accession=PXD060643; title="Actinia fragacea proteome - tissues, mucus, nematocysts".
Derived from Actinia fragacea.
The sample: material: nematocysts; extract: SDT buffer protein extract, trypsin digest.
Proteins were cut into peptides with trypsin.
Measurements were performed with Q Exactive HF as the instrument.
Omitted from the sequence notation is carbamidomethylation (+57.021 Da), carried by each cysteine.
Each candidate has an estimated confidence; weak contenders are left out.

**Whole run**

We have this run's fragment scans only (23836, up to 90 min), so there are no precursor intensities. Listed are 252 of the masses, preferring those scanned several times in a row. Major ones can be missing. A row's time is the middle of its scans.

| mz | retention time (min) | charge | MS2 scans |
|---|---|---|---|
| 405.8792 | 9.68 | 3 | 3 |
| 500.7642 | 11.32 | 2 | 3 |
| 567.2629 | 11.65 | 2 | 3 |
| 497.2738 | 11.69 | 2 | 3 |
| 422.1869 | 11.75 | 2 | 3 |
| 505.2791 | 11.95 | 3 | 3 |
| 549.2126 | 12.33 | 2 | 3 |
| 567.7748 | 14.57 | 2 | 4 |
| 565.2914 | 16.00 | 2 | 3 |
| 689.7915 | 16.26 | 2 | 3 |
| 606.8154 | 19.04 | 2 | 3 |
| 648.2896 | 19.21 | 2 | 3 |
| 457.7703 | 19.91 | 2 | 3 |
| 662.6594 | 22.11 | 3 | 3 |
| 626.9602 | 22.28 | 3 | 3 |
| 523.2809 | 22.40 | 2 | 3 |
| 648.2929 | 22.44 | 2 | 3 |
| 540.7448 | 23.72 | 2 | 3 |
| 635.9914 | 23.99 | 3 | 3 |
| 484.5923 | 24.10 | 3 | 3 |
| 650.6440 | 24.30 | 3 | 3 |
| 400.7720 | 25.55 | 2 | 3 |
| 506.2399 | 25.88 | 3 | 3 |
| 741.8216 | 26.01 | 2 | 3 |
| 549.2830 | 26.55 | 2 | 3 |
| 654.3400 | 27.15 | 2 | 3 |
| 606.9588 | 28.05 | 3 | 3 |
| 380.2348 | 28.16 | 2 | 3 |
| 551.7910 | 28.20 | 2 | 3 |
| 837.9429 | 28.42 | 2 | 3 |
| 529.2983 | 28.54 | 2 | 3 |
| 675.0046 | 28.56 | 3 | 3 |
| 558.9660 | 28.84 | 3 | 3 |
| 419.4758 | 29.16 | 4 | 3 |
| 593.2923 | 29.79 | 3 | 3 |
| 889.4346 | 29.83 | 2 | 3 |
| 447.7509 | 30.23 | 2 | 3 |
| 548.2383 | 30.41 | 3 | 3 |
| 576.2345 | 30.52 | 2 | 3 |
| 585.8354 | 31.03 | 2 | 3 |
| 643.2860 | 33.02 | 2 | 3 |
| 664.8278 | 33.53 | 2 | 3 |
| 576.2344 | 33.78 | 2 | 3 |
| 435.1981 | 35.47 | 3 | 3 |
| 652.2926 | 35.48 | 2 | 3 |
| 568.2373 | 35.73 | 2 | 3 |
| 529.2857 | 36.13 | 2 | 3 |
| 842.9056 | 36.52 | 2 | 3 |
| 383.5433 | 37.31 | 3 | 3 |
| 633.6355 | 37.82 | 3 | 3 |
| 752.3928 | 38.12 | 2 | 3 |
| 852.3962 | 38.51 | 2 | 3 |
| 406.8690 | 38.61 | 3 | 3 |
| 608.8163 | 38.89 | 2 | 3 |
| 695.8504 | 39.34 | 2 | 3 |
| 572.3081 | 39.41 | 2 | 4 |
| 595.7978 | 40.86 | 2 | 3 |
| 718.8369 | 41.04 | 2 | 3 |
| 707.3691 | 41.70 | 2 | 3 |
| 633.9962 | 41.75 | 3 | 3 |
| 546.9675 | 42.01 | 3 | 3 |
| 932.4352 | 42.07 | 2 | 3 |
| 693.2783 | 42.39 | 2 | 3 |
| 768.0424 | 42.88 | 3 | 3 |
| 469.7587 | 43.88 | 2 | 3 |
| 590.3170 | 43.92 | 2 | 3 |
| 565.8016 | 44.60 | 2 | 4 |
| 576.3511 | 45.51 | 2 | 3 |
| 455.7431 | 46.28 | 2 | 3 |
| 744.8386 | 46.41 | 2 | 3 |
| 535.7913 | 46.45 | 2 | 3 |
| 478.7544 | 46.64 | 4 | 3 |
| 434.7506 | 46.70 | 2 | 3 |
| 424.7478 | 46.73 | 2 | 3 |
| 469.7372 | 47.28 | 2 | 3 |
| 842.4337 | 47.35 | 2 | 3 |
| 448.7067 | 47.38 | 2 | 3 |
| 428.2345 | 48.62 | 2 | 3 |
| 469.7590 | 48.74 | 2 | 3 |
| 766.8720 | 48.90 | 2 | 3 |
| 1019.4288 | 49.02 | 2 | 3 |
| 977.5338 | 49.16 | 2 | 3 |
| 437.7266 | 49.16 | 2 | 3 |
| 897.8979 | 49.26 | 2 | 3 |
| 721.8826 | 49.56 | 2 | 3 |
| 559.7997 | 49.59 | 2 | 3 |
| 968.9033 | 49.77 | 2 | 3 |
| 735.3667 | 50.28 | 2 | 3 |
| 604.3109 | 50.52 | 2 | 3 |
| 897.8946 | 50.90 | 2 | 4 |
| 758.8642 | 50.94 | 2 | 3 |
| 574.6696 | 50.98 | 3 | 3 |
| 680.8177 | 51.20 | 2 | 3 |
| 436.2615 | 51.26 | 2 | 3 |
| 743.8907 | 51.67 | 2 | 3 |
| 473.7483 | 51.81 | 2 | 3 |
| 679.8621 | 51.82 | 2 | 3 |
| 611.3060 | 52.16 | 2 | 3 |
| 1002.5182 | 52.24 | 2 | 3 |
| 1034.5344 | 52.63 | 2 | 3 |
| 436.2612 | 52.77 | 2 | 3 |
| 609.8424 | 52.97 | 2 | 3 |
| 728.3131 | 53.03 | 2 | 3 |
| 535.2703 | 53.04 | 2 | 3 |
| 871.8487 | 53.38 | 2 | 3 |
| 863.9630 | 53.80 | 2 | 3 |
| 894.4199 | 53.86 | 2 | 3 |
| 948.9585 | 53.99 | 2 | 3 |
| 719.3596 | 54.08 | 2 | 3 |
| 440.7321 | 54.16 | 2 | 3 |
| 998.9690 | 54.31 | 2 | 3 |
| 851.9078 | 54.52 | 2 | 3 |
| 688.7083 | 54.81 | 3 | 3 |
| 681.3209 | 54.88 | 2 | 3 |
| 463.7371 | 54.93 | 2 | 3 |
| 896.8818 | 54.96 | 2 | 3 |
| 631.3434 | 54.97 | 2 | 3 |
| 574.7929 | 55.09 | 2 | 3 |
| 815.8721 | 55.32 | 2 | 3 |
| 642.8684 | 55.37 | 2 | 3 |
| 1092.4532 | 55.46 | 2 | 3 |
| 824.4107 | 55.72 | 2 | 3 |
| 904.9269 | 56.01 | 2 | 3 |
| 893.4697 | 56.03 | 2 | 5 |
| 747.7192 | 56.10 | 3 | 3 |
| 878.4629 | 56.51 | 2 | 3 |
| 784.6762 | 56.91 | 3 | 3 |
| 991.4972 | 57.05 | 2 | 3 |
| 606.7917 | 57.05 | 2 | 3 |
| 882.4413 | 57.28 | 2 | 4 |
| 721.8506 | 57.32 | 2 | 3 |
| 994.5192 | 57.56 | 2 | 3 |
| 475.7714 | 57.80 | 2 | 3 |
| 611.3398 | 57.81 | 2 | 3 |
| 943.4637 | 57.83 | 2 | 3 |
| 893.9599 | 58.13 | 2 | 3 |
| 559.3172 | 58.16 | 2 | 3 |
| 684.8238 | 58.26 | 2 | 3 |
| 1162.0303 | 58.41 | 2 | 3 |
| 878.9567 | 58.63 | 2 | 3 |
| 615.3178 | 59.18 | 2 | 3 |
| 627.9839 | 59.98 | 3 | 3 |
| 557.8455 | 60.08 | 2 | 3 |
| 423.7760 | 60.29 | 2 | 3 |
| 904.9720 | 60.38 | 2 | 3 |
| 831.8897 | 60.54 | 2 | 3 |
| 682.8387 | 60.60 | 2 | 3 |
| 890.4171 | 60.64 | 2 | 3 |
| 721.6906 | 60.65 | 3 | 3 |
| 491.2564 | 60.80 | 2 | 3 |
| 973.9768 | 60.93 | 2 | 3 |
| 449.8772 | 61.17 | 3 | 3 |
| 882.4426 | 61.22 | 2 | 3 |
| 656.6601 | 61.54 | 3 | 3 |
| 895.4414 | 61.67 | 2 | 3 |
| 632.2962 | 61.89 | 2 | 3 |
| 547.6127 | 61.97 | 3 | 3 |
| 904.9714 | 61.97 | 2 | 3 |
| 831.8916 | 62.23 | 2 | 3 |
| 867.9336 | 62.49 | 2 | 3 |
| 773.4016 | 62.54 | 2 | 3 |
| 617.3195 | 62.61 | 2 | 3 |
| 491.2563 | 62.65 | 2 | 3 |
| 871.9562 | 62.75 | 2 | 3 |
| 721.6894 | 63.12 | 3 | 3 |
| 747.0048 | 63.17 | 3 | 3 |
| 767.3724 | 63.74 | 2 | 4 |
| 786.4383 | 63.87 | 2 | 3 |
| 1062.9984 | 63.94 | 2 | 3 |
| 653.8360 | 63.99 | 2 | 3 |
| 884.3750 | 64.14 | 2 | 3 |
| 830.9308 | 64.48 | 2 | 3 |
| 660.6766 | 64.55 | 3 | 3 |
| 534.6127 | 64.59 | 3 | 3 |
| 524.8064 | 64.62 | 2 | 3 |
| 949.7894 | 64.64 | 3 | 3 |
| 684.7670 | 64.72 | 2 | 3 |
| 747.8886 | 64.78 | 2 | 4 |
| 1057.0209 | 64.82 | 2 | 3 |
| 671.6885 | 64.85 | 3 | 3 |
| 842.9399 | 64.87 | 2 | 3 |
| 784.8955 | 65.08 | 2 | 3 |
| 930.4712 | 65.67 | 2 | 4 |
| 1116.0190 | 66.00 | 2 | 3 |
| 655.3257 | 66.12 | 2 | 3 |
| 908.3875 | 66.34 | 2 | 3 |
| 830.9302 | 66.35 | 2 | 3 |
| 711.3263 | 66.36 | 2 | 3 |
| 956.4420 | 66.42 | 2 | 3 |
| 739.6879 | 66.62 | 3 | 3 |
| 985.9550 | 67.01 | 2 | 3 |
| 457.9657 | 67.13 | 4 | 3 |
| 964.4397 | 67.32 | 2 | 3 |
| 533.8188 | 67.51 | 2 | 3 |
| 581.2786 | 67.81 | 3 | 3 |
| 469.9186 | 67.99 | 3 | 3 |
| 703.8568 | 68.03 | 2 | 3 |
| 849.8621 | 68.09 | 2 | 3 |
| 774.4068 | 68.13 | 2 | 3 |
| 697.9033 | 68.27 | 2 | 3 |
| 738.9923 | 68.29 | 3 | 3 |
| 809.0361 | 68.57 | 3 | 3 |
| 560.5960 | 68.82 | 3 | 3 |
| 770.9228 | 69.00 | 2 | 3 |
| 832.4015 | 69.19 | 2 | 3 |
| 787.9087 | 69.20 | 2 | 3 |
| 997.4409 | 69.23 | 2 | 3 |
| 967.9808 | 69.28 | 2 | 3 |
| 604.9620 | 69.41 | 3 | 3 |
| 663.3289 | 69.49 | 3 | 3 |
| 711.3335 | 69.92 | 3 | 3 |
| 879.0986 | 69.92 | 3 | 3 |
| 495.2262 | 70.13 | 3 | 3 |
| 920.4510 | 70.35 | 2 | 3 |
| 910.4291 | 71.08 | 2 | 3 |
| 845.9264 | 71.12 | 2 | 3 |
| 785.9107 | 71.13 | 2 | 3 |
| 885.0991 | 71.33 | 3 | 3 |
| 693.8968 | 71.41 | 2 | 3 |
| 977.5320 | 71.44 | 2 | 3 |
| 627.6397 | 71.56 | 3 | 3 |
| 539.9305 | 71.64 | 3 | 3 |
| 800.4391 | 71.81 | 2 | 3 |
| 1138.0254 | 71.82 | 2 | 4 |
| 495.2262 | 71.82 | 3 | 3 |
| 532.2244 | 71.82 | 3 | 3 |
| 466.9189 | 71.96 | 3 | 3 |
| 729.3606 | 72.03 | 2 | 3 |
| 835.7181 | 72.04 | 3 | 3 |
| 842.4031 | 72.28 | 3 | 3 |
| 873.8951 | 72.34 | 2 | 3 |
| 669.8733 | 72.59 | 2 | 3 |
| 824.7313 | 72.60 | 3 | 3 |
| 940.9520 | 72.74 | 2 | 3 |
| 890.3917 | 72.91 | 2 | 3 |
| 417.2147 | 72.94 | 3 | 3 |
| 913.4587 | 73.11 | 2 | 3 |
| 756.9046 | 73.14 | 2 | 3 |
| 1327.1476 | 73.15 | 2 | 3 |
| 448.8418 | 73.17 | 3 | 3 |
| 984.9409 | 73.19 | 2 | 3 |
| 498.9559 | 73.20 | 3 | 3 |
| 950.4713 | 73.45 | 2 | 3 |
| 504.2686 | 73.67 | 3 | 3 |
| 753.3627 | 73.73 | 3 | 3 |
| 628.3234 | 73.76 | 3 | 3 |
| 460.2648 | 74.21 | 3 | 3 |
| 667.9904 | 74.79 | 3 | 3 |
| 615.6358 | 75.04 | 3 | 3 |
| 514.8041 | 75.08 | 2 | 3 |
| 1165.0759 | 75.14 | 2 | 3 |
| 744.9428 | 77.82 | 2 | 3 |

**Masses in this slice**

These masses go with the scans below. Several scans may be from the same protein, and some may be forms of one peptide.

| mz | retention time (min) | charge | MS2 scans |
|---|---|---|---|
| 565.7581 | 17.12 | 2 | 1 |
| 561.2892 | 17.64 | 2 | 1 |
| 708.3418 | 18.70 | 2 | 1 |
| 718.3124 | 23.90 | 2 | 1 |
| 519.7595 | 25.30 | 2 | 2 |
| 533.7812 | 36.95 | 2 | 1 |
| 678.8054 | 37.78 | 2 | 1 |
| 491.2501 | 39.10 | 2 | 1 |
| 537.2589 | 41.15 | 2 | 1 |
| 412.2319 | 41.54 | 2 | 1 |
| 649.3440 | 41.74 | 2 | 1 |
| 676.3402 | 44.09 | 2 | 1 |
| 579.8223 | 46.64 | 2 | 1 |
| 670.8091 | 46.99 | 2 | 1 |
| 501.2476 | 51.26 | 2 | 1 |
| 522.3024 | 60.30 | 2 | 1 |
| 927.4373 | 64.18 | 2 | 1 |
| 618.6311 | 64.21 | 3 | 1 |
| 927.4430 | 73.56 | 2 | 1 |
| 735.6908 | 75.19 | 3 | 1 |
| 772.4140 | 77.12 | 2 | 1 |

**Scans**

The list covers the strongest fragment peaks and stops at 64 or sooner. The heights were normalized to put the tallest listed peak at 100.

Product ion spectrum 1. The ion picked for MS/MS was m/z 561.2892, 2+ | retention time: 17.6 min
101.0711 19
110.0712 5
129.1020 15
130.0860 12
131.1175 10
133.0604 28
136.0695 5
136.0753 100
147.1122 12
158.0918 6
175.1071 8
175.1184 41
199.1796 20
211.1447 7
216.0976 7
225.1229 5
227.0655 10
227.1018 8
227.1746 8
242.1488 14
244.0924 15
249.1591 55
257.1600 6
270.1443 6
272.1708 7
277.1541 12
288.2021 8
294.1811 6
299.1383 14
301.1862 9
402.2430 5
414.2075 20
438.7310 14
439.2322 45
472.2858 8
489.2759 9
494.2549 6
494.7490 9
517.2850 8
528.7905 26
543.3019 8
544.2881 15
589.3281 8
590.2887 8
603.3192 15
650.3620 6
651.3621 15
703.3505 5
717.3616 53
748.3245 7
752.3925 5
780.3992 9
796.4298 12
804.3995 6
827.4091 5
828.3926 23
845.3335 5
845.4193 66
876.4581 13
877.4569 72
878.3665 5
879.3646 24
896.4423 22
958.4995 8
Best hit: YLQNNSNIR
Match confidence: high, 99%
From: Protamine-like protein (LOC116306939, A0A6P8IZH7, Actinia tenebrosa)
Peaks accounted for:
  101.0711 Q immonium
  136.0753 Y immonium
  158.0918 y1-NH3
  175.1184 y1
  242.1488 internal LQ
  249.1591 a2
  277.1541 b2
  288.2021 y2
  402.2430 y3
  414.2075 y7-H2O 2+
  489.2759 y4
  603.3192 y5
  717.3616 y6
  827.4091 y7-H2O
  828.3926 y7-NH3
  845.4193 y7
  958.4995 y8

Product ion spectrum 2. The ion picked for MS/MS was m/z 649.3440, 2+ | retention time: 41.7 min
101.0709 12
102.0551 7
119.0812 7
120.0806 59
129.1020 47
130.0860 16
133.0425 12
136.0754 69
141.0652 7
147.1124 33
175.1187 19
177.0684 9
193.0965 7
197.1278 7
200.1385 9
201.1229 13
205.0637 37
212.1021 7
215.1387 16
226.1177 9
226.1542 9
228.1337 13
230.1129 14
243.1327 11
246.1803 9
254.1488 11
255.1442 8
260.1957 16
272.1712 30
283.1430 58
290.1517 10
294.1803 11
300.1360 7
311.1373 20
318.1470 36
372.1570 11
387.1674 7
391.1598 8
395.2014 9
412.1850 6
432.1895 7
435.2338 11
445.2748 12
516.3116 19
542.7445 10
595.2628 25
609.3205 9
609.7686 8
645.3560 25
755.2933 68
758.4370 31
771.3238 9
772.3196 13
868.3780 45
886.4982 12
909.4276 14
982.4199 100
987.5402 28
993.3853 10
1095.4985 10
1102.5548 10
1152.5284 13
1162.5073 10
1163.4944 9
Best hit: FYTQLEAAQVK
Match confidence: high, 99%
From: PAN2-PAN3 deadenylation complex subunit PAN3 (LOC116290611, A0A6P8HD12, Actinia tenebrosa)
Peaks accounted for:
  101.0709 Q immonium
  102.0551 E immonium
  120.0806 F immonium
  129.1020 y1-H2O
  130.0860 y1-NH3
  136.0754 Y immonium
  147.1124 y1
  246.1803 y2
  283.1430 a2
  311.1373 b2
  412.1850 b3
  435.2338 y8-NH3 2+
  445.2748 y4
  516.3116 y5
  645.3560 y6
  758.4370 y7
  886.4982 y8
  987.5402 y9

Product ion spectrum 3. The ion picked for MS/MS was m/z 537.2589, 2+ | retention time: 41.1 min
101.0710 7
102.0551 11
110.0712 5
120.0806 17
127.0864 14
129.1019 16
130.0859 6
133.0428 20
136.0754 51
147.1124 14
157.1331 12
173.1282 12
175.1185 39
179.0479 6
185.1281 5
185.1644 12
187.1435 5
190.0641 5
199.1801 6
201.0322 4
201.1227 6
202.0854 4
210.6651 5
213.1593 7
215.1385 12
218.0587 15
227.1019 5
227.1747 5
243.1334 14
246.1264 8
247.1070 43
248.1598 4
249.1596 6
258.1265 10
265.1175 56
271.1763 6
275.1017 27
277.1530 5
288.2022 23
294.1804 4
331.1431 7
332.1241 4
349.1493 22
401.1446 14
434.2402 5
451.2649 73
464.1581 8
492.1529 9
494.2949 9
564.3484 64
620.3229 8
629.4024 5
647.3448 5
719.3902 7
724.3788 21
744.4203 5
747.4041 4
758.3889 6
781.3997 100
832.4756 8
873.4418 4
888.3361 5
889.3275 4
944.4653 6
Best hit: EYGCIYLR
Match confidence: high, 99%
From: Staphylococcal nuclease domain-containing protein 1 (LOC116289914, A0A6P8HJE2, Actinia tenebrosa)
Peaks accounted for:
  102.0551 a1
  133.0428 C(cam) immonium
  136.0754 Y immonium
  175.1185 y1
  190.0641 internal GC-CO
  218.0587 internal GC
  249.1596 internal IY-CO
  265.1175 a2
  271.1763 y2-NH3
  275.1017 b2-H2O
  277.1530 internal IY
  288.2022 y2
  331.1431 internal GCI
  332.1241 b3-H2O
  434.2402 y3-NH3
  451.2649 y3
  492.1529 b4-H2O
  564.3484 y4
  724.3788 y5
  781.3997 y6
  944.4653 y7

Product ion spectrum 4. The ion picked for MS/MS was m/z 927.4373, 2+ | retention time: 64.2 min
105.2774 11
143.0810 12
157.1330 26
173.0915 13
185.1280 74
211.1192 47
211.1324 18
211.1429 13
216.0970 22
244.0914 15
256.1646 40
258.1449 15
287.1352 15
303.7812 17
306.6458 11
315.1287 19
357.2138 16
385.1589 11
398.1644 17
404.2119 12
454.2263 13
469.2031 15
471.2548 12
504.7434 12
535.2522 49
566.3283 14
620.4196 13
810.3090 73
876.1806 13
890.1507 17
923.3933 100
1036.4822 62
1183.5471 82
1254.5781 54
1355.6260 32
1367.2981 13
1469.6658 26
Best hit: LAAENTAFLLCDMQEK
Match confidence: fairly high, 90%
From: Isochorismatase domain-containing protein 1-like (LOC116298467, A0A6P8I4K3, Actinia tenebrosa)
Peaks accounted for:
  143.0810 internal AA
  157.1330 a2
  173.0915 internal TA
  185.1280 b2
  216.0970 internal NT
  244.0914 internal EN
  256.1646 b3
  258.1449 y2-H2O
  287.1352 internal NTA
  315.1287 internal AEN
  404.2119 y3
  535.2522 y4
  810.3090 y6
  923.3933 y7
  1036.4822 y8
  1183.5471 y9
  1254.5781 y10
  1355.6260 y11
  1469.6658 y12

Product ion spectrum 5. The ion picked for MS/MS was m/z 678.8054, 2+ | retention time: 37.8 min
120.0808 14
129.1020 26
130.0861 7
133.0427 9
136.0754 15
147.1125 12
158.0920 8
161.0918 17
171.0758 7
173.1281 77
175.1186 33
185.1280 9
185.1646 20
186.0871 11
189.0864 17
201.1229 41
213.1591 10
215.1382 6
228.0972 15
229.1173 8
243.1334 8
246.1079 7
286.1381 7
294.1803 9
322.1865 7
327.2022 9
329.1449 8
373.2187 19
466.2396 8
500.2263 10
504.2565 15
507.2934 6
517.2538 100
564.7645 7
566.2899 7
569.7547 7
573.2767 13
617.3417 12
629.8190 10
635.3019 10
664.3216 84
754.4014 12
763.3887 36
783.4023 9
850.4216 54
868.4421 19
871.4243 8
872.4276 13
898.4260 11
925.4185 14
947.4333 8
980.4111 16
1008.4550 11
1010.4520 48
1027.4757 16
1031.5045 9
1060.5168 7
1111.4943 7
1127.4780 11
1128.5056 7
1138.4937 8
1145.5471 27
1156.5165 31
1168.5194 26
Best hit: NAVM(+15.99)CAIDAGYR
Match confidence: fairly high, 90%
From: alcohol dehydrogenase (NADP(+)) (LOC116290956, A0A6P8HG52, Actinia tenebrosa)
Peaks accounted for:
  133.0427 C(cam) immonium
  136.0754 Y immonium
  158.0920 a2
  175.1186 y1
  186.0871 b2
  466.2396 y4
  925.4185 y8
  1008.4550 y9-CH4SO

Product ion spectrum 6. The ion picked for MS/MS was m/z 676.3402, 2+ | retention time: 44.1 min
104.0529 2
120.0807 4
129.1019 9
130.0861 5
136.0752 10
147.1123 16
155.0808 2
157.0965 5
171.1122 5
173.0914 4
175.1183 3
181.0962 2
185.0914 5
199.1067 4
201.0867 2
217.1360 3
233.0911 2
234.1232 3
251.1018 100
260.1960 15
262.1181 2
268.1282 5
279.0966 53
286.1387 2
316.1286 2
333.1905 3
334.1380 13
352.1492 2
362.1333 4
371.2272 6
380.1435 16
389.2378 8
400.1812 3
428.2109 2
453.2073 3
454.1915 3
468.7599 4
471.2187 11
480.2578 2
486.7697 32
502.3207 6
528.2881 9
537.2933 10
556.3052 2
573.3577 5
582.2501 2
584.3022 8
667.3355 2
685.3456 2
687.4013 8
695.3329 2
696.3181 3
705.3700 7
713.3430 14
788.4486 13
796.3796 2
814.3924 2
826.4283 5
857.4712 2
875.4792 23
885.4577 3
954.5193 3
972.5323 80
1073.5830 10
Best hit: DYTPSTNAIEIK
Match confidence: high, 99%
From: Staphylococcal nuclease domain-containing protein 1 (LOC116289914, A0A6P8HJE2, Actinia tenebrosa)
Peaks accounted for:
  129.1019 y1-H2O
  130.0861 y1-NH3
  136.0752 Y immonium
  147.1123 y1
  157.0965 internal PS-CO
  171.1122 internal TP-CO
  181.0962 internal TP-H2O
  185.0914 internal PS
  199.1067 internal TP
  251.1018 a2
  260.1960 y2
  268.1282 internal TPS-H2O
  279.0966 b2
  286.1387 internal TPS
  352.1492 a3
  362.1333 b3-H2O
  371.2272 y3-H2O
  380.1435 b3
  389.2378 y3
  400.1812 internal PSTN
  428.2109 internal NAIE
  471.2187 internal PSTNA
  486.7697 y9 2+
  502.3207 y4
  528.2881 y10-H2O 2+
  537.2933 y10 2+
  573.3577 y5
  584.3022 internal PSTNAI
  667.3355 precursor-H2O 2+
  687.4013 y6
  788.4486 y7
  857.4712 y8-H2O
  875.4792 y8
  954.5193 y9-H2O
  972.5323 y9
  1073.5830 y10

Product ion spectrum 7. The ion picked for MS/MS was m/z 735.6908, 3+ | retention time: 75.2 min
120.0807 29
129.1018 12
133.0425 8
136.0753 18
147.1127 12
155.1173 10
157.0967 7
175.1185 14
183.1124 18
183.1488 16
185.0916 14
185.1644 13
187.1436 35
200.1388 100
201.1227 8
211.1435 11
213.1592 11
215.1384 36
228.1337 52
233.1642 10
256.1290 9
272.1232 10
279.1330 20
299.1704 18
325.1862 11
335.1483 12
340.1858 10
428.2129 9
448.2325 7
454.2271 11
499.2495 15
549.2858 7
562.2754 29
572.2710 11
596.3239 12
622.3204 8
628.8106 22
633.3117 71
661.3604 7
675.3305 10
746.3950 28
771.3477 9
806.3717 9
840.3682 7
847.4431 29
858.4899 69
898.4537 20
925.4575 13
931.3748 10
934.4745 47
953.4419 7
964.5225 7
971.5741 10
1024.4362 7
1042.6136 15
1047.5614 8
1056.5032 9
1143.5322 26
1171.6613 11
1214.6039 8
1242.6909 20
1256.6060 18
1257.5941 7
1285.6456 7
Best hit: NLPIENTTDCLSTLANLCR
Match confidence: high, 99%
From: Protein FAM49B-like (LOC116296881, A0A6P8I001, Actinia tenebrosa)
Peaks accounted for:
  133.0425 C(cam) immonium
  175.1185 y1
  200.1388 a2
  228.1337 b2
  299.1704 internal LAN
  325.1862 b3
  335.1483 y2
  340.1858 internal PIE
  448.2325 y3
  454.2271 internal PIEN
  562.2754 y4
  633.3117 y5
  746.3950 y6
  847.4431 y7
  934.4745 y8
  1047.5614 y9

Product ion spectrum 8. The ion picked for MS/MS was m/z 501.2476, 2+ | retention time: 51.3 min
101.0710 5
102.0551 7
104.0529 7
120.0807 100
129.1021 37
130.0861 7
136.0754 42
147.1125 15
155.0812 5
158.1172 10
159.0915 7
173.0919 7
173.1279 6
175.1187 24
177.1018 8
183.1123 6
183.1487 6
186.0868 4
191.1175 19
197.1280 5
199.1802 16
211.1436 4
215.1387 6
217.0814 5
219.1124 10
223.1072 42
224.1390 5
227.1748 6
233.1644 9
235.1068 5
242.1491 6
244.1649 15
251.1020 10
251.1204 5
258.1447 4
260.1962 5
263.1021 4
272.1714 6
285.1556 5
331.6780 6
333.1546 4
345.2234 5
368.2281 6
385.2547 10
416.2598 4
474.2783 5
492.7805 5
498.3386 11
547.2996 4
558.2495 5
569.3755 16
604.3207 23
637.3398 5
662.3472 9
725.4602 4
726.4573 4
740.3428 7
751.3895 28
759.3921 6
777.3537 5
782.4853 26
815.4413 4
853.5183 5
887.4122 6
Best hit: SYFGMAIGR
Match confidence: high, 99%
From: Endothelin-converting enzyme 1-like (LOC116288204, A0A6P8HDV5, Actinia tenebrosa)
Peaks accounted for:
  104.0529 M immonium
  120.0807 F immonium
  136.0754 Y immonium
  175.1187 y1
  223.1072 a2
  242.1491 internal AIG
  251.1020 b2
  345.2234 y3
  416.2598 y4
  547.2996 y5
  604.3207 y6
  751.3895 y7
Further peaks fit a co-eluting peptide: FAGGVAIPLR [z=2] - b2 219.1124, b4 333.1546, y3 385.2547, y4 498.3386, y5 569.3755, y7 725.4602, y8 782.4853, y9 853.5183

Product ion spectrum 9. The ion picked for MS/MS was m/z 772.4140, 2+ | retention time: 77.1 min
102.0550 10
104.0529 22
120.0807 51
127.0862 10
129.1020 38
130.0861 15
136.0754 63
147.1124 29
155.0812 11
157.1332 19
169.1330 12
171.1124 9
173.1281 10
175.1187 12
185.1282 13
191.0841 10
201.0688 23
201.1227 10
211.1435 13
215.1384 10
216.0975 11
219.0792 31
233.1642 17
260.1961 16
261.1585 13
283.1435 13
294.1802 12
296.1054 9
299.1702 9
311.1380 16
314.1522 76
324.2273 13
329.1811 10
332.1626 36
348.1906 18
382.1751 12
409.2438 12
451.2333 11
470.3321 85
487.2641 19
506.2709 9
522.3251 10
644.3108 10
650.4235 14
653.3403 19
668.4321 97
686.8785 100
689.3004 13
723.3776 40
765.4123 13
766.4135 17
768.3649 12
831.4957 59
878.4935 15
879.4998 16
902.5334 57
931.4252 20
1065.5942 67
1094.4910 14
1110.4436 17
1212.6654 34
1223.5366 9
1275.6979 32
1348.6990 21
Best hit: MSLFYAYPTPLLK
Match confidence: high, 99%
From: Protein FAM49B-like (LOC116296881, A0A6P8I001, Actinia tenebrosa)
Peaks accounted for:
  104.0529 M immonium
  120.0807 F immonium
  129.1020 y1-H2O
  130.0861 y1-NH3
  136.0754 Y immonium
  147.1124 y1
  173.1281 internal SL-CO
  191.0841 a2
  201.0688 b2-H2O
  201.1227 internal SL
  211.1435 internal PL
  219.0792 b2
  233.1642 internal LF-CO
  260.1961 y2
  261.1585 internal LF
  283.1435 internal FY-CO
  311.1380 internal FY
  314.1522 b3-H2O
  324.2273 internal PLL
  332.1626 b3
  348.1906 internal SLF
  382.1751 internal FYA
  409.2438 internal PTPL
  470.3321 y4
  522.3251 internal PTPLL
  650.4235 y6-H2O
  668.4321 y6
  831.4957 y7
  902.5334 y8
  1065.5942 y9
  1212.6654 y10

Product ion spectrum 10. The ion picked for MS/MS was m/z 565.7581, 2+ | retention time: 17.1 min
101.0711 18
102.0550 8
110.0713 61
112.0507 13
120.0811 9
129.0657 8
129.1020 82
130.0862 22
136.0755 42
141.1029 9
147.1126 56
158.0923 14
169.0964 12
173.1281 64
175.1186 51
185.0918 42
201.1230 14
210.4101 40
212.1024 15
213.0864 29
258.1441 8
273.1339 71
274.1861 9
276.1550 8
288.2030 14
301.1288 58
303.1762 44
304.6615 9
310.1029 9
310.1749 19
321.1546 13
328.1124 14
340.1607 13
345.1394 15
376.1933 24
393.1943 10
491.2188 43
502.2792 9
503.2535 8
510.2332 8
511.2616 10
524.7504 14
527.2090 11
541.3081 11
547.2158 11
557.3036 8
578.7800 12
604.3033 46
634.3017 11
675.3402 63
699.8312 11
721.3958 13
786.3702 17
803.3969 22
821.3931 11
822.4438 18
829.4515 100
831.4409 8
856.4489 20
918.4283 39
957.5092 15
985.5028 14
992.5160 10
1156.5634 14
Best hit: DPDQAIDSNR
Match confidence: high, 99%
From: Staphylococcal nuclease domain-containing protein 1 (LOC116289914, A0A6P8HJE2, Actinia tenebrosa)
Peaks accounted for:
  101.0711 Q immonium
  158.0923 y1-NH3
  175.1186 y1
  185.0918 a2
  213.0864 b2
  310.1029 b3-H2O
  328.1124 b3
  376.1933 y3
  393.1943 y7-H2O 2+
  491.2188 y4
  527.2090 b5
  604.3033 y5
  675.3402 y6
  786.3702 y7-NH3
  803.3969 y7
  918.4283 y8

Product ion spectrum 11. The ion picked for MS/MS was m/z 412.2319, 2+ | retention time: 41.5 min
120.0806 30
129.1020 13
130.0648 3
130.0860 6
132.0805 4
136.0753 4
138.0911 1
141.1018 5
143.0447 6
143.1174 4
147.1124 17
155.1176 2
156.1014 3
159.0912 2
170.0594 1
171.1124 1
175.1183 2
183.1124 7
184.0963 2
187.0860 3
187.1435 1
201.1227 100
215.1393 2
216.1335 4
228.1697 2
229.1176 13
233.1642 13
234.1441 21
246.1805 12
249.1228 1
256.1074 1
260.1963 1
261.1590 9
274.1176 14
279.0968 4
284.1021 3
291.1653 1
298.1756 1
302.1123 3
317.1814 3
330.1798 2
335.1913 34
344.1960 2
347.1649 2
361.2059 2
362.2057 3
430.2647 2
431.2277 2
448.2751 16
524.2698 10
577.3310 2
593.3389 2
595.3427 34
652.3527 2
Best hit: DLFITSK
Match confidence: high, 99%
From: alcohol dehydrogenase (NADP(+)) (LOC116290956, A0A6P8HG52, Actinia tenebrosa)
Peaks accounted for:
  120.0806 F immonium
  129.1020 y1-H2O
  130.0860 y1-NH3
  147.1124 y1
  187.1435 internal IT-CO
  201.1227 a2
  215.1393 internal IT
  216.1335 y2-H2O
  229.1176 b2
  233.1642 internal LF-CO
  234.1441 y2
  261.1590 internal LF
  298.1756 y5 2+
  317.1814 y3-H2O
  335.1913 y3
  344.1960 internal FIT-H2O
  362.2057 internal FIT
  430.2647 y4-H2O
  448.2751 y4
  577.3310 y5-H2O
  595.3427 y5

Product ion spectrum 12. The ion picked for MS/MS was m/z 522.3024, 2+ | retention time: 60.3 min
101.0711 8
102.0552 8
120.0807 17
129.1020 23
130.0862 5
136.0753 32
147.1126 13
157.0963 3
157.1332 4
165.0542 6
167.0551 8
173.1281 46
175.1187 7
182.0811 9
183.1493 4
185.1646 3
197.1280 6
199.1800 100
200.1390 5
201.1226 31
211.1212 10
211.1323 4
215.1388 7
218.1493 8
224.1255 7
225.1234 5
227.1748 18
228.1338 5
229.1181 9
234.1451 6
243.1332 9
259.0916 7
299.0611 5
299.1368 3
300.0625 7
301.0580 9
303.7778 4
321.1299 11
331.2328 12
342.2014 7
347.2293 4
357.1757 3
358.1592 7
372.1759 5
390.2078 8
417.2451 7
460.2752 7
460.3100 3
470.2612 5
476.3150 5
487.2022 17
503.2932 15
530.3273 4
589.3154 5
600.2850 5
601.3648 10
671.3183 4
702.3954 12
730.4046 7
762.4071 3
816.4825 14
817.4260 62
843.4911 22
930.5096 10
Best hit: LIDLEELAK
Match confidence: high, 99%
From: Staphylococcal nuclease domain-containing protein 1 (LOC116289914, A0A6P8HJE2, Actinia tenebrosa)
Peaks accounted for:
  102.0552 E immonium
  129.1020 y1-H2O
  130.0862 y1-NH3
  147.1126 y1
  199.1800 a2
  200.1390 y2-H2O
  201.1226 y2-NH3
  218.1493 y2
  227.1748 b2
  331.2328 y3
  342.2014 b3
  358.1592 internal DLE
  372.1759 internal LEE
  460.2752 y4
  487.2022 internal DLEE
  589.3154 y5
  702.3954 y6
  817.4260 y7
  930.5096 y8
Further peaks fit a co-eluting peptide: TVLEALGNVK [z=2] - y4 417.2451, y5 530.3273, y6 601.3648, y7 730.4046, y8 843.4911

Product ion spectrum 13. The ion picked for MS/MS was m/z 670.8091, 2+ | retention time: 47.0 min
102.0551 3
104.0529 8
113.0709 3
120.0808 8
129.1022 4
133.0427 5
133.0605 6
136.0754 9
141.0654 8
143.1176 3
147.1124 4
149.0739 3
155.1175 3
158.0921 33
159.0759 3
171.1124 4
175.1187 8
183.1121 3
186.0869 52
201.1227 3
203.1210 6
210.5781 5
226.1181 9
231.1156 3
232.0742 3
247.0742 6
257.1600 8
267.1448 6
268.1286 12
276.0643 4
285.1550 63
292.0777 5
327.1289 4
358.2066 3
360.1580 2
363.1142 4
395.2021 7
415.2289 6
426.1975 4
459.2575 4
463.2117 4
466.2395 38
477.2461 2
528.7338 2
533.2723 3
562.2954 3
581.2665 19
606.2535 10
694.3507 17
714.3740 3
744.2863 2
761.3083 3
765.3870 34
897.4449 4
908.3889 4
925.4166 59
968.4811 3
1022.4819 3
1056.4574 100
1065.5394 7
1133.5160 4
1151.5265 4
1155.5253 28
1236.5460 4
Compared with scan 5, this peptide measures about 15.99 Da lighter. Recurring here: that scan's b2, y1, y4 and y8.
Best hit: NAVMCAIDAGYR
Match confidence: high, 99%
From: alcohol dehydrogenase (NADP(+)) (LOC116290956, A0A6P8HG52, Actinia tenebrosa)
Peaks accounted for:
  104.0529 M immonium
  133.0427 C(cam) immonium
  136.0754 Y immonium
  143.1176 internal AV-CO
  158.0921 a2
  171.1124 internal AV
  175.1187 y1
  186.0869 b2
  203.1210 internal VM-CO
  231.1156 internal VM
  232.0742 internal CA
  257.1600 a3
  267.1448 b3-H2O
  268.1286 b3-NH3
  285.1550 b3
  292.0777 internal MC
  363.1142 internal MCA
  395.2021 y3
  463.2117 y8 2+
  466.2395 y4
  528.7338 y9 2+
  581.2665 y5
  694.3507 y6
  765.3870 y7
  908.3889 y8-NH3
  925.4166 y8
  1056.4574 y9
  1155.5253 y10

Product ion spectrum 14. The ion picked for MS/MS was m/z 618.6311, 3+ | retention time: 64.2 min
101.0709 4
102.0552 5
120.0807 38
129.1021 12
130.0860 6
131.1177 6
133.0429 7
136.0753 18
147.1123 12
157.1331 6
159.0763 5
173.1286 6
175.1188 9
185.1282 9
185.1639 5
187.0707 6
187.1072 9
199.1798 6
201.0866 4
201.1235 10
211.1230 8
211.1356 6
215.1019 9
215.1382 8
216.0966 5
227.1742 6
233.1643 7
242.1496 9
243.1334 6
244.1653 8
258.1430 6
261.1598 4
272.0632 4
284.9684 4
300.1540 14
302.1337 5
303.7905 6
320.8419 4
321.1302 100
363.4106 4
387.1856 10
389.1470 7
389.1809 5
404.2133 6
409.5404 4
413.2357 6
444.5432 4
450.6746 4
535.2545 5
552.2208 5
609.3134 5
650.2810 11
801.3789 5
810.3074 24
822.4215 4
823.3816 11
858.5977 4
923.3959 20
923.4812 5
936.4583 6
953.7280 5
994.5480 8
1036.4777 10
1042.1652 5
Same neutral mass as scan 4, at another charge and at about the same time. Recurring here: that scan's b2, y3, y4, y6, y7 and y8.
Best hit: LAAENTAFLLCDMQEK
Match confidence: high, 99%
From: Isochorismatase domain-containing protein 1-like (LOC116298467, A0A6P8I4K3, Actinia tenebrosa)
Peaks accounted for:
  101.0709 Q immonium
  102.0552 E immonium
  120.0807 F immonium
  129.1021 y1-H2O
  130.0860 y1-NH3
  133.0429 C(cam) immonium
  147.1123 y1
  157.1331 a2
  185.1282 b2
  258.1430 y2-H2O
  387.1856 y3-NH3
  389.1470 internal LCD
  404.2133 y3
  535.2545 y4
  650.2810 y5
  801.3789 b8-NH3
  810.3074 y6
  923.3959 y7
  1036.4777 y8

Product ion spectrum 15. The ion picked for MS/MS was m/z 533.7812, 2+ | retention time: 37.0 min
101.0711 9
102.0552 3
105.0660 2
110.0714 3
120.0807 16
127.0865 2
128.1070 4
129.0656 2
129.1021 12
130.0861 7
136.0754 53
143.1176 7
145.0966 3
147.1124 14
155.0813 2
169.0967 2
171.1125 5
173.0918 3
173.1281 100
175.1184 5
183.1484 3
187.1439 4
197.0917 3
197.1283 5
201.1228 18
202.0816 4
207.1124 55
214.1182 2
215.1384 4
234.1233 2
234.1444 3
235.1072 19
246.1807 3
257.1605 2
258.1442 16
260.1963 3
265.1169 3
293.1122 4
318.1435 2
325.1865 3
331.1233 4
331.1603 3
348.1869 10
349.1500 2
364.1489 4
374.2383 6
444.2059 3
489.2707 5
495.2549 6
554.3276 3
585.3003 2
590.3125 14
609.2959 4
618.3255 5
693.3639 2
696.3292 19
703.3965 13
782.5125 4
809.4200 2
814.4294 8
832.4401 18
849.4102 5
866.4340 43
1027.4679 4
Best hit: SIGLSNFNSK
Match confidence: high, 99%
From: alcohol dehydrogenase (NADP(+)) (LOC116290956, A0A6P8HG52, Actinia tenebrosa)
Peaks accounted for:
  120.0807 F immonium
  129.1021 y1-H2O
  130.0861 y1-NH3
  143.1176 internal IG-CO
  147.1124 y1
  171.1125 internal IG
  173.1281 a2
  201.1228 b2
  202.0816 internal SN
  234.1444 y2
  258.1442 b3
  331.1603 y3-NH3
  348.1869 y3
  349.1500 internal SNF
  495.2549 y4
  609.2959 y5
  696.3292 y6
  809.4200 y7
  849.4102 y8-NH3
  866.4340 y8

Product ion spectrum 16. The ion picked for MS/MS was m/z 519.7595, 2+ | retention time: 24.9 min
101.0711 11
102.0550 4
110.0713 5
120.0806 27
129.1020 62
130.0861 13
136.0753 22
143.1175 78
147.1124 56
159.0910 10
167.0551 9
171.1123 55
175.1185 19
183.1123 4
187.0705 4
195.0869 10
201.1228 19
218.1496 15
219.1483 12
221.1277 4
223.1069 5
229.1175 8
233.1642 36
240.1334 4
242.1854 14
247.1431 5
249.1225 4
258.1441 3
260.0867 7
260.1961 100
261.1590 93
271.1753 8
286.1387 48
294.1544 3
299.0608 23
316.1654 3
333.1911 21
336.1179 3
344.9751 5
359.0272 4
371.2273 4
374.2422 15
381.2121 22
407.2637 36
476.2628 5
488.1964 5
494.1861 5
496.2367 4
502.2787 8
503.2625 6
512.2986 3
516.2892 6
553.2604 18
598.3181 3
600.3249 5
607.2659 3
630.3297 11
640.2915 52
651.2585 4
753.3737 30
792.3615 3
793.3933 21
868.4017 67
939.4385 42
Best hit: VADLSGDYAK
Match confidence: high, 99%
From: Staphylococcal nuclease domain-containing protein 1 (LOC116289914, A0A6P8HJE2, Actinia tenebrosa)
Peaks accounted for:
  129.1020 y1-H2O
  130.0861 y1-NH3
  136.0753 Y immonium
  143.1175 a2
  147.1124 y1
  171.1123 b2
  187.0705 internal AD
  201.1228 y2-NH3
  218.1496 y2
  229.1175 internal DL
  258.1441 a3
  260.0867 internal SGD
  286.1387 b3
  336.1179 internal GDY
  381.2121 y3
  496.2367 y4
  553.2604 y5
  640.2915 y6
  753.3737 y7
  868.4017 y8
  939.4385 y9

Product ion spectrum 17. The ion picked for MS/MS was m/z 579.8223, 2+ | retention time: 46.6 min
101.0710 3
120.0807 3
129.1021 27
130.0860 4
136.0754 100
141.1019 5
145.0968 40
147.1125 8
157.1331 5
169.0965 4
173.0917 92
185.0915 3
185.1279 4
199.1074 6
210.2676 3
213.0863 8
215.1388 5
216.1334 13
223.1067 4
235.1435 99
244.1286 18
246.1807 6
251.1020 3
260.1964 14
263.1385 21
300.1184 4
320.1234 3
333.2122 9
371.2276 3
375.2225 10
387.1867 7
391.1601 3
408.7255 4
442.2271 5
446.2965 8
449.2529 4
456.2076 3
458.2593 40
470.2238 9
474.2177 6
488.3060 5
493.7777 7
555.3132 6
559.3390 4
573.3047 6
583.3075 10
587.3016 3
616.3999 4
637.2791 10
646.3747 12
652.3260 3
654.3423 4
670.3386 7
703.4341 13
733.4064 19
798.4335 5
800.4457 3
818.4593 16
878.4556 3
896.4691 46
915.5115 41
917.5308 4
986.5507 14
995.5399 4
Best hit: TAAPDSGLLSKV
Match confidence: high, 99%
From: Isochorismatase domain-containing protein 1-like (LOC116298467, A0A6P8I4K3, Actinia tenebrosa)
Peaks accounted for:
  145.0968 a2
  173.0917 b2
  216.1334 a3
  244.1286 b3
  246.1807 y2
  300.1184 internal PDS
  333.2122 y3
  371.2276 internal SGLL
  446.2965 y4
  449.2529 y9-H2O 2+
  456.2076 b5
  458.2593 y9 2+
  470.2238 internal PDSGL
  493.7777 y10 2+
  583.3075 internal PDSGLL
  616.3999 y6
  703.4341 y7
  800.4457 y8-H2O
  818.4593 y8
  915.5115 y9
  986.5507 y10

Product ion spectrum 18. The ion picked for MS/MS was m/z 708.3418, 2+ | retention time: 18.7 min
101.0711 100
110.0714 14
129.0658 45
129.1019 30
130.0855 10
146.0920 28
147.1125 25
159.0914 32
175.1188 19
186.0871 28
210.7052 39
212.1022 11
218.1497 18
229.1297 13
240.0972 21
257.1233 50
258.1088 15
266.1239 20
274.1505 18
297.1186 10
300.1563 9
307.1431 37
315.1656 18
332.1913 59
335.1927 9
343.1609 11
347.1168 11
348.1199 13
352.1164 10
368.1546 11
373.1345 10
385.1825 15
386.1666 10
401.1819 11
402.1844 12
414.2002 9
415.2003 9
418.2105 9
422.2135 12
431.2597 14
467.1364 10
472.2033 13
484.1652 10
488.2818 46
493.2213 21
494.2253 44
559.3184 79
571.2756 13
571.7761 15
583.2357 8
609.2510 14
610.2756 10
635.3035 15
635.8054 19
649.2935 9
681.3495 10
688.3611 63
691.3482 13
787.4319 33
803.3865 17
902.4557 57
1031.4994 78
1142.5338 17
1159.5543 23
Best hit: AGQQEDVEAGVNAK
Match confidence: high, 99%
From: Guanylate cyclase (LOC116296150, A0A6P8HXB2, Actinia tenebrosa)
Peaks accounted for:
  101.0711 a2
  129.0658 b2
  129.1019 y1-H2O
  130.0855 y1-NH3
  147.1125 y1
  186.0871 internal GQ
  218.1497 y2
  229.1297 a3
  240.0972 b3-NH3
  257.1233 b3
  258.1088 internal QE
  300.1563 internal VEA
  315.1656 y3-NH3
  332.1913 y3
  368.1546 b4-NH3
  373.1345 internal QED
  385.1825 b4
  386.1666 internal QQE
  431.2597 y4
  472.2033 internal QEDV
  488.2818 y5
  559.3184 y6
  571.2756 y11-H2O 2+
  571.7761 y11-H2O 2+ iso1
  635.3035 y12-H2O 2+
  635.8054 y12-H2O 2+ iso1
  688.3611 y7
  787.4319 y8
  902.4557 y9
  1031.4994 y10
  1142.5338 y11-NH3
  1159.5543 y11

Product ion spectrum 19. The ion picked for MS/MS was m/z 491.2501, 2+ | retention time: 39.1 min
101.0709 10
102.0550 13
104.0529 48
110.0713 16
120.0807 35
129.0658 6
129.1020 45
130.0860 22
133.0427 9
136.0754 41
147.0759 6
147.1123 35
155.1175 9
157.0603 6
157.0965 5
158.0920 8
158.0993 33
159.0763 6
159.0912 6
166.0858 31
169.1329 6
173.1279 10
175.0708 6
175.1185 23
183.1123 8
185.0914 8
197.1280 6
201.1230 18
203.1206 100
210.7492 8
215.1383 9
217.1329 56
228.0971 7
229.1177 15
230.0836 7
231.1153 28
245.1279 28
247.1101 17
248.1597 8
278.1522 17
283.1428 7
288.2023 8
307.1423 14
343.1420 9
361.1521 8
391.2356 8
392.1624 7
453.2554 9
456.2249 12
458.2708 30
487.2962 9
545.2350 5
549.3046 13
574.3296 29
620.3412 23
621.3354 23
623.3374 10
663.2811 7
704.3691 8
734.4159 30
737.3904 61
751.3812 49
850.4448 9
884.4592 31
Best hit: MVMAGTIMK
Match confidence: high, 99%
From: Isochorismatase domain-containing protein 1-like (LOC116298467, A0A6P8I4K3, Actinia tenebrosa)
Peaks accounted for:
  104.0529 M immonium
  129.1020 y1-H2O
  130.0860 y1-NH3
  147.1123 y1
  203.1206 a2
  231.1153 b2
  278.1522 y2
  361.1521 internal MAGT
  391.2356 y3
  549.3046 y5
  620.3412 y6
  751.3812 y7
  850.4448 y8

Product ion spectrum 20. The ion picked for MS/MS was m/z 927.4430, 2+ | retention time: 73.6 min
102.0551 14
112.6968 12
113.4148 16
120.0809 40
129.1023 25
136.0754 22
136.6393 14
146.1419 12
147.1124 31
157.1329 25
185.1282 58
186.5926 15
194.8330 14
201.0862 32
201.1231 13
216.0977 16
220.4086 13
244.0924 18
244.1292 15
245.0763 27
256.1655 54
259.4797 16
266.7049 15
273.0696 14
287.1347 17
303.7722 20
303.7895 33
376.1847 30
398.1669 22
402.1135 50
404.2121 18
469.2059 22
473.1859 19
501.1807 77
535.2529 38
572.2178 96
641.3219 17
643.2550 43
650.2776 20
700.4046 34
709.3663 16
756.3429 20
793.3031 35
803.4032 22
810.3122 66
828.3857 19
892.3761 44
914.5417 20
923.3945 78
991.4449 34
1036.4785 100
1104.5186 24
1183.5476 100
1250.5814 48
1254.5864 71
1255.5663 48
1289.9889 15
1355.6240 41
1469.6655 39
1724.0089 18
Same neutral mass as scan 14, at another charge, but 9 min later. Shared peaks include scan 14's b2, y1, y3, y4, y5, y6, y7 and y8.
Best hit: LAAENTAFLLCDMQEK
Match confidence: high, 99%
From: Isochorismatase domain-containing protein 1-like (LOC116298467, A0A6P8I4K3, Actinia tenebrosa)
Peaks accounted for:
  102.0551 E immonium
  120.0809 F immonium
  129.1023 y1-H2O
  147.1124 y1
  157.1329 a2
  185.1282 b2
  201.0862 internal AE
  216.0977 internal NT
  244.0924 internal EN
  256.1655 b3
  287.1347 internal NTA
  404.2121 y3
  535.2529 y4
  650.2776 y5
  810.3122 y6
  923.3945 y7
  1036.4785 y8
  1183.5476 y9
  1254.5864 y10
  1355.6240 y11
  1469.6655 y12

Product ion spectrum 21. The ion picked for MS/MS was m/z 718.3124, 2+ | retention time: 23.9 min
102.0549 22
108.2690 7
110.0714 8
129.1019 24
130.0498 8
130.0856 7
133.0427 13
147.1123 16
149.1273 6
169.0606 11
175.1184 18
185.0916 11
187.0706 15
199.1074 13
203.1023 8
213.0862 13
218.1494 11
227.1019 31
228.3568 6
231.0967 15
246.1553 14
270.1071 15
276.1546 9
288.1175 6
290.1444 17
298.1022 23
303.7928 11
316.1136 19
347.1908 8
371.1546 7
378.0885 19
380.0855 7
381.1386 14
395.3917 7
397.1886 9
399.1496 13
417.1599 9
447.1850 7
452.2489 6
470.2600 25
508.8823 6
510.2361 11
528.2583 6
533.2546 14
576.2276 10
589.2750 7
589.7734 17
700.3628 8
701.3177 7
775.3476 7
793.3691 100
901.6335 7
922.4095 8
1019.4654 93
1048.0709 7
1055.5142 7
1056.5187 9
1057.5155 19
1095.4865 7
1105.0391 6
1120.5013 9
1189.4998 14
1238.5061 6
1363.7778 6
Best hit: EGETPEPYADEAK
Match confidence: high, 99%
From: Staphylococcal nuclease domain-containing protein 1 (LOC116289914, A0A6P8HJE2, Actinia tenebrosa)
Peaks accounted for:
  102.0549 a1
  129.1019 y1-H2O
  130.0856 y1-NH3
  147.1123 y1
  169.0606 b2-H2O
  187.0706 b2
  199.1074 internal TP
  203.1023 internal ET-CO
  213.0862 internal ET-H2O
  218.1494 y2
  227.1019 internal PE
  231.0967 internal ET
  288.1175 a3
  298.1022 b3-H2O
  316.1136 b3
  347.1908 y3
  397.1886 y7 2+
  399.1496 b4-H2O
  417.1599 b4
  447.1850 internal PYAD
  510.2361 y9 2+
  533.2546 y5
  576.2276 internal PYADE
  793.3691 y7
  922.4095 y8
  1019.4654 y9
  1120.5013 y10

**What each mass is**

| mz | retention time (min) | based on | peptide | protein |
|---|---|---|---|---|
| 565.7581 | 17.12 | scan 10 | DPDQAIDSNR | Staphylococcal nuclease domain-containing protein 1 (A0A6P8HJE2) |
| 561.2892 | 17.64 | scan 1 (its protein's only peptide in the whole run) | YLQNNSNIR | Protamine-like protein (A0A6P8IZH7) (rests on one peptide) |
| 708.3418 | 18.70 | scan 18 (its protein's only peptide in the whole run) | AGQQEDVEAGVNAK | Guanylate cyclase (A0A6P8HXB2) (rests on one peptide) |
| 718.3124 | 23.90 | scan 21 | EGETPEPYADEAK | Staphylococcal nuclease domain-containing protein 1 (A0A6P8HJE2) |
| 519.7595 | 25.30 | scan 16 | VADLSGDYAK | Staphylococcal nuclease domain-containing protein 1 (A0A6P8HJE2) |
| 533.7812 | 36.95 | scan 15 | SIGLSNFNSK | alcohol dehydrogenase (NADP(+)) (A0A6P8HG52) |
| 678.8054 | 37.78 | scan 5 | NAVM(+15.99)CAIDAGYR | alcohol dehydrogenase (NADP(+)) (A0A6P8HG52) |
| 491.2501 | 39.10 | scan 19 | MVMAGTIMK | Isochorismatase domain-containing protein 1-like (A0A6P8I4K3) |
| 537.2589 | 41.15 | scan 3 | EYGCIYLR | Staphylococcal nuclease domain-containing protein 1 (A0A6P8HJE2) |
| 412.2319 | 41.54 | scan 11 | DLFITSK | alcohol dehydrogenase (NADP(+)) (A0A6P8HG52) |
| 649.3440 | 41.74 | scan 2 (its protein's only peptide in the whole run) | FYTQLEAAQVK | PAN2-PAN3 deadenylation complex subunit PAN3 (A0A6P8HD12) (rests on one peptide) |
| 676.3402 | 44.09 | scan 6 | DYTPSTNAIEIK | Staphylococcal nuclease domain-containing protein 1 (A0A6P8HJE2) |
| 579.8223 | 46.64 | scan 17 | TAAPDSGLLSKV | Isochorismatase domain-containing protein 1-like (A0A6P8I4K3) |
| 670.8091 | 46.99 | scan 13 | NAVMCAIDAGYR | alcohol dehydrogenase (NADP(+)) (A0A6P8HG52) |
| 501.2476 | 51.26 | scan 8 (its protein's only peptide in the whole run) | SYFGMAIGR | Endothelin-converting enzyme 1-like (A0A6P8HDV5) (rests on one peptide) |
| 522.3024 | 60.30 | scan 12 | LIDLEELAK | Staphylococcal nuclease domain-containing protein 1 (A0A6P8HJE2) |
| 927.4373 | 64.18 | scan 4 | LAAENTAFLLCDMQEK | Isochorismatase domain-containing protein 1-like (A0A6P8I4K3) |
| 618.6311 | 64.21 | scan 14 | LAAENTAFLLCDMQEK | Isochorismatase domain-containing protein 1-like (A0A6P8I4K3) |
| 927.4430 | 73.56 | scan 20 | LAAENTAFLLCDMQEK | Isochorismatase domain-containing protein 1-like (A0A6P8I4K3) |
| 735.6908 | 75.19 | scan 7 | NLPIENTTDCLSTLANLCR | Protein FAM49B-like (A0A6P8I001) |
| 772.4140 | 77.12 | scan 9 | MSLFYAYPTPLLK | Protein FAM49B-like (A0A6P8I001) |

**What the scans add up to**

- Scans 3, 6, 10, 12, 16 and 21: 6 peptides of Staphylococcal nuclease domain-containing protein 1 (LOC116289914, A0A6P8HJE2, Actinia tenebrosa). These scans cover residues 98-105, 141-149, 225-237, 316-327, 491-500 and 791-800 of its 894 residues.
- Scans 4, 14, 17, 19 and 20: 3 peptides of Isochorismatase domain-containing protein 1-like (LOC116298467, A0A6P8I4K3, Actinia tenebrosa). These scans cover residues 8-23, 41-49 and 186-197 of its 197 residues.
- Scans 5, 11, 13 and 15: 3 peptides of alcohol dehydrogenase (NADP(+)) (LOC116290956, A0A6P8HG52, Actinia tenebrosa). These scans cover residues 28-39, 68-74 and 152-161 of its 319 residues.
- Scans 7 and 9: 2 peptides of Protein FAM49B-like (LOC116296881, A0A6P8I001, Actinia tenebrosa). These scans cover residues 187-199 and 214-232 of its 324 residues.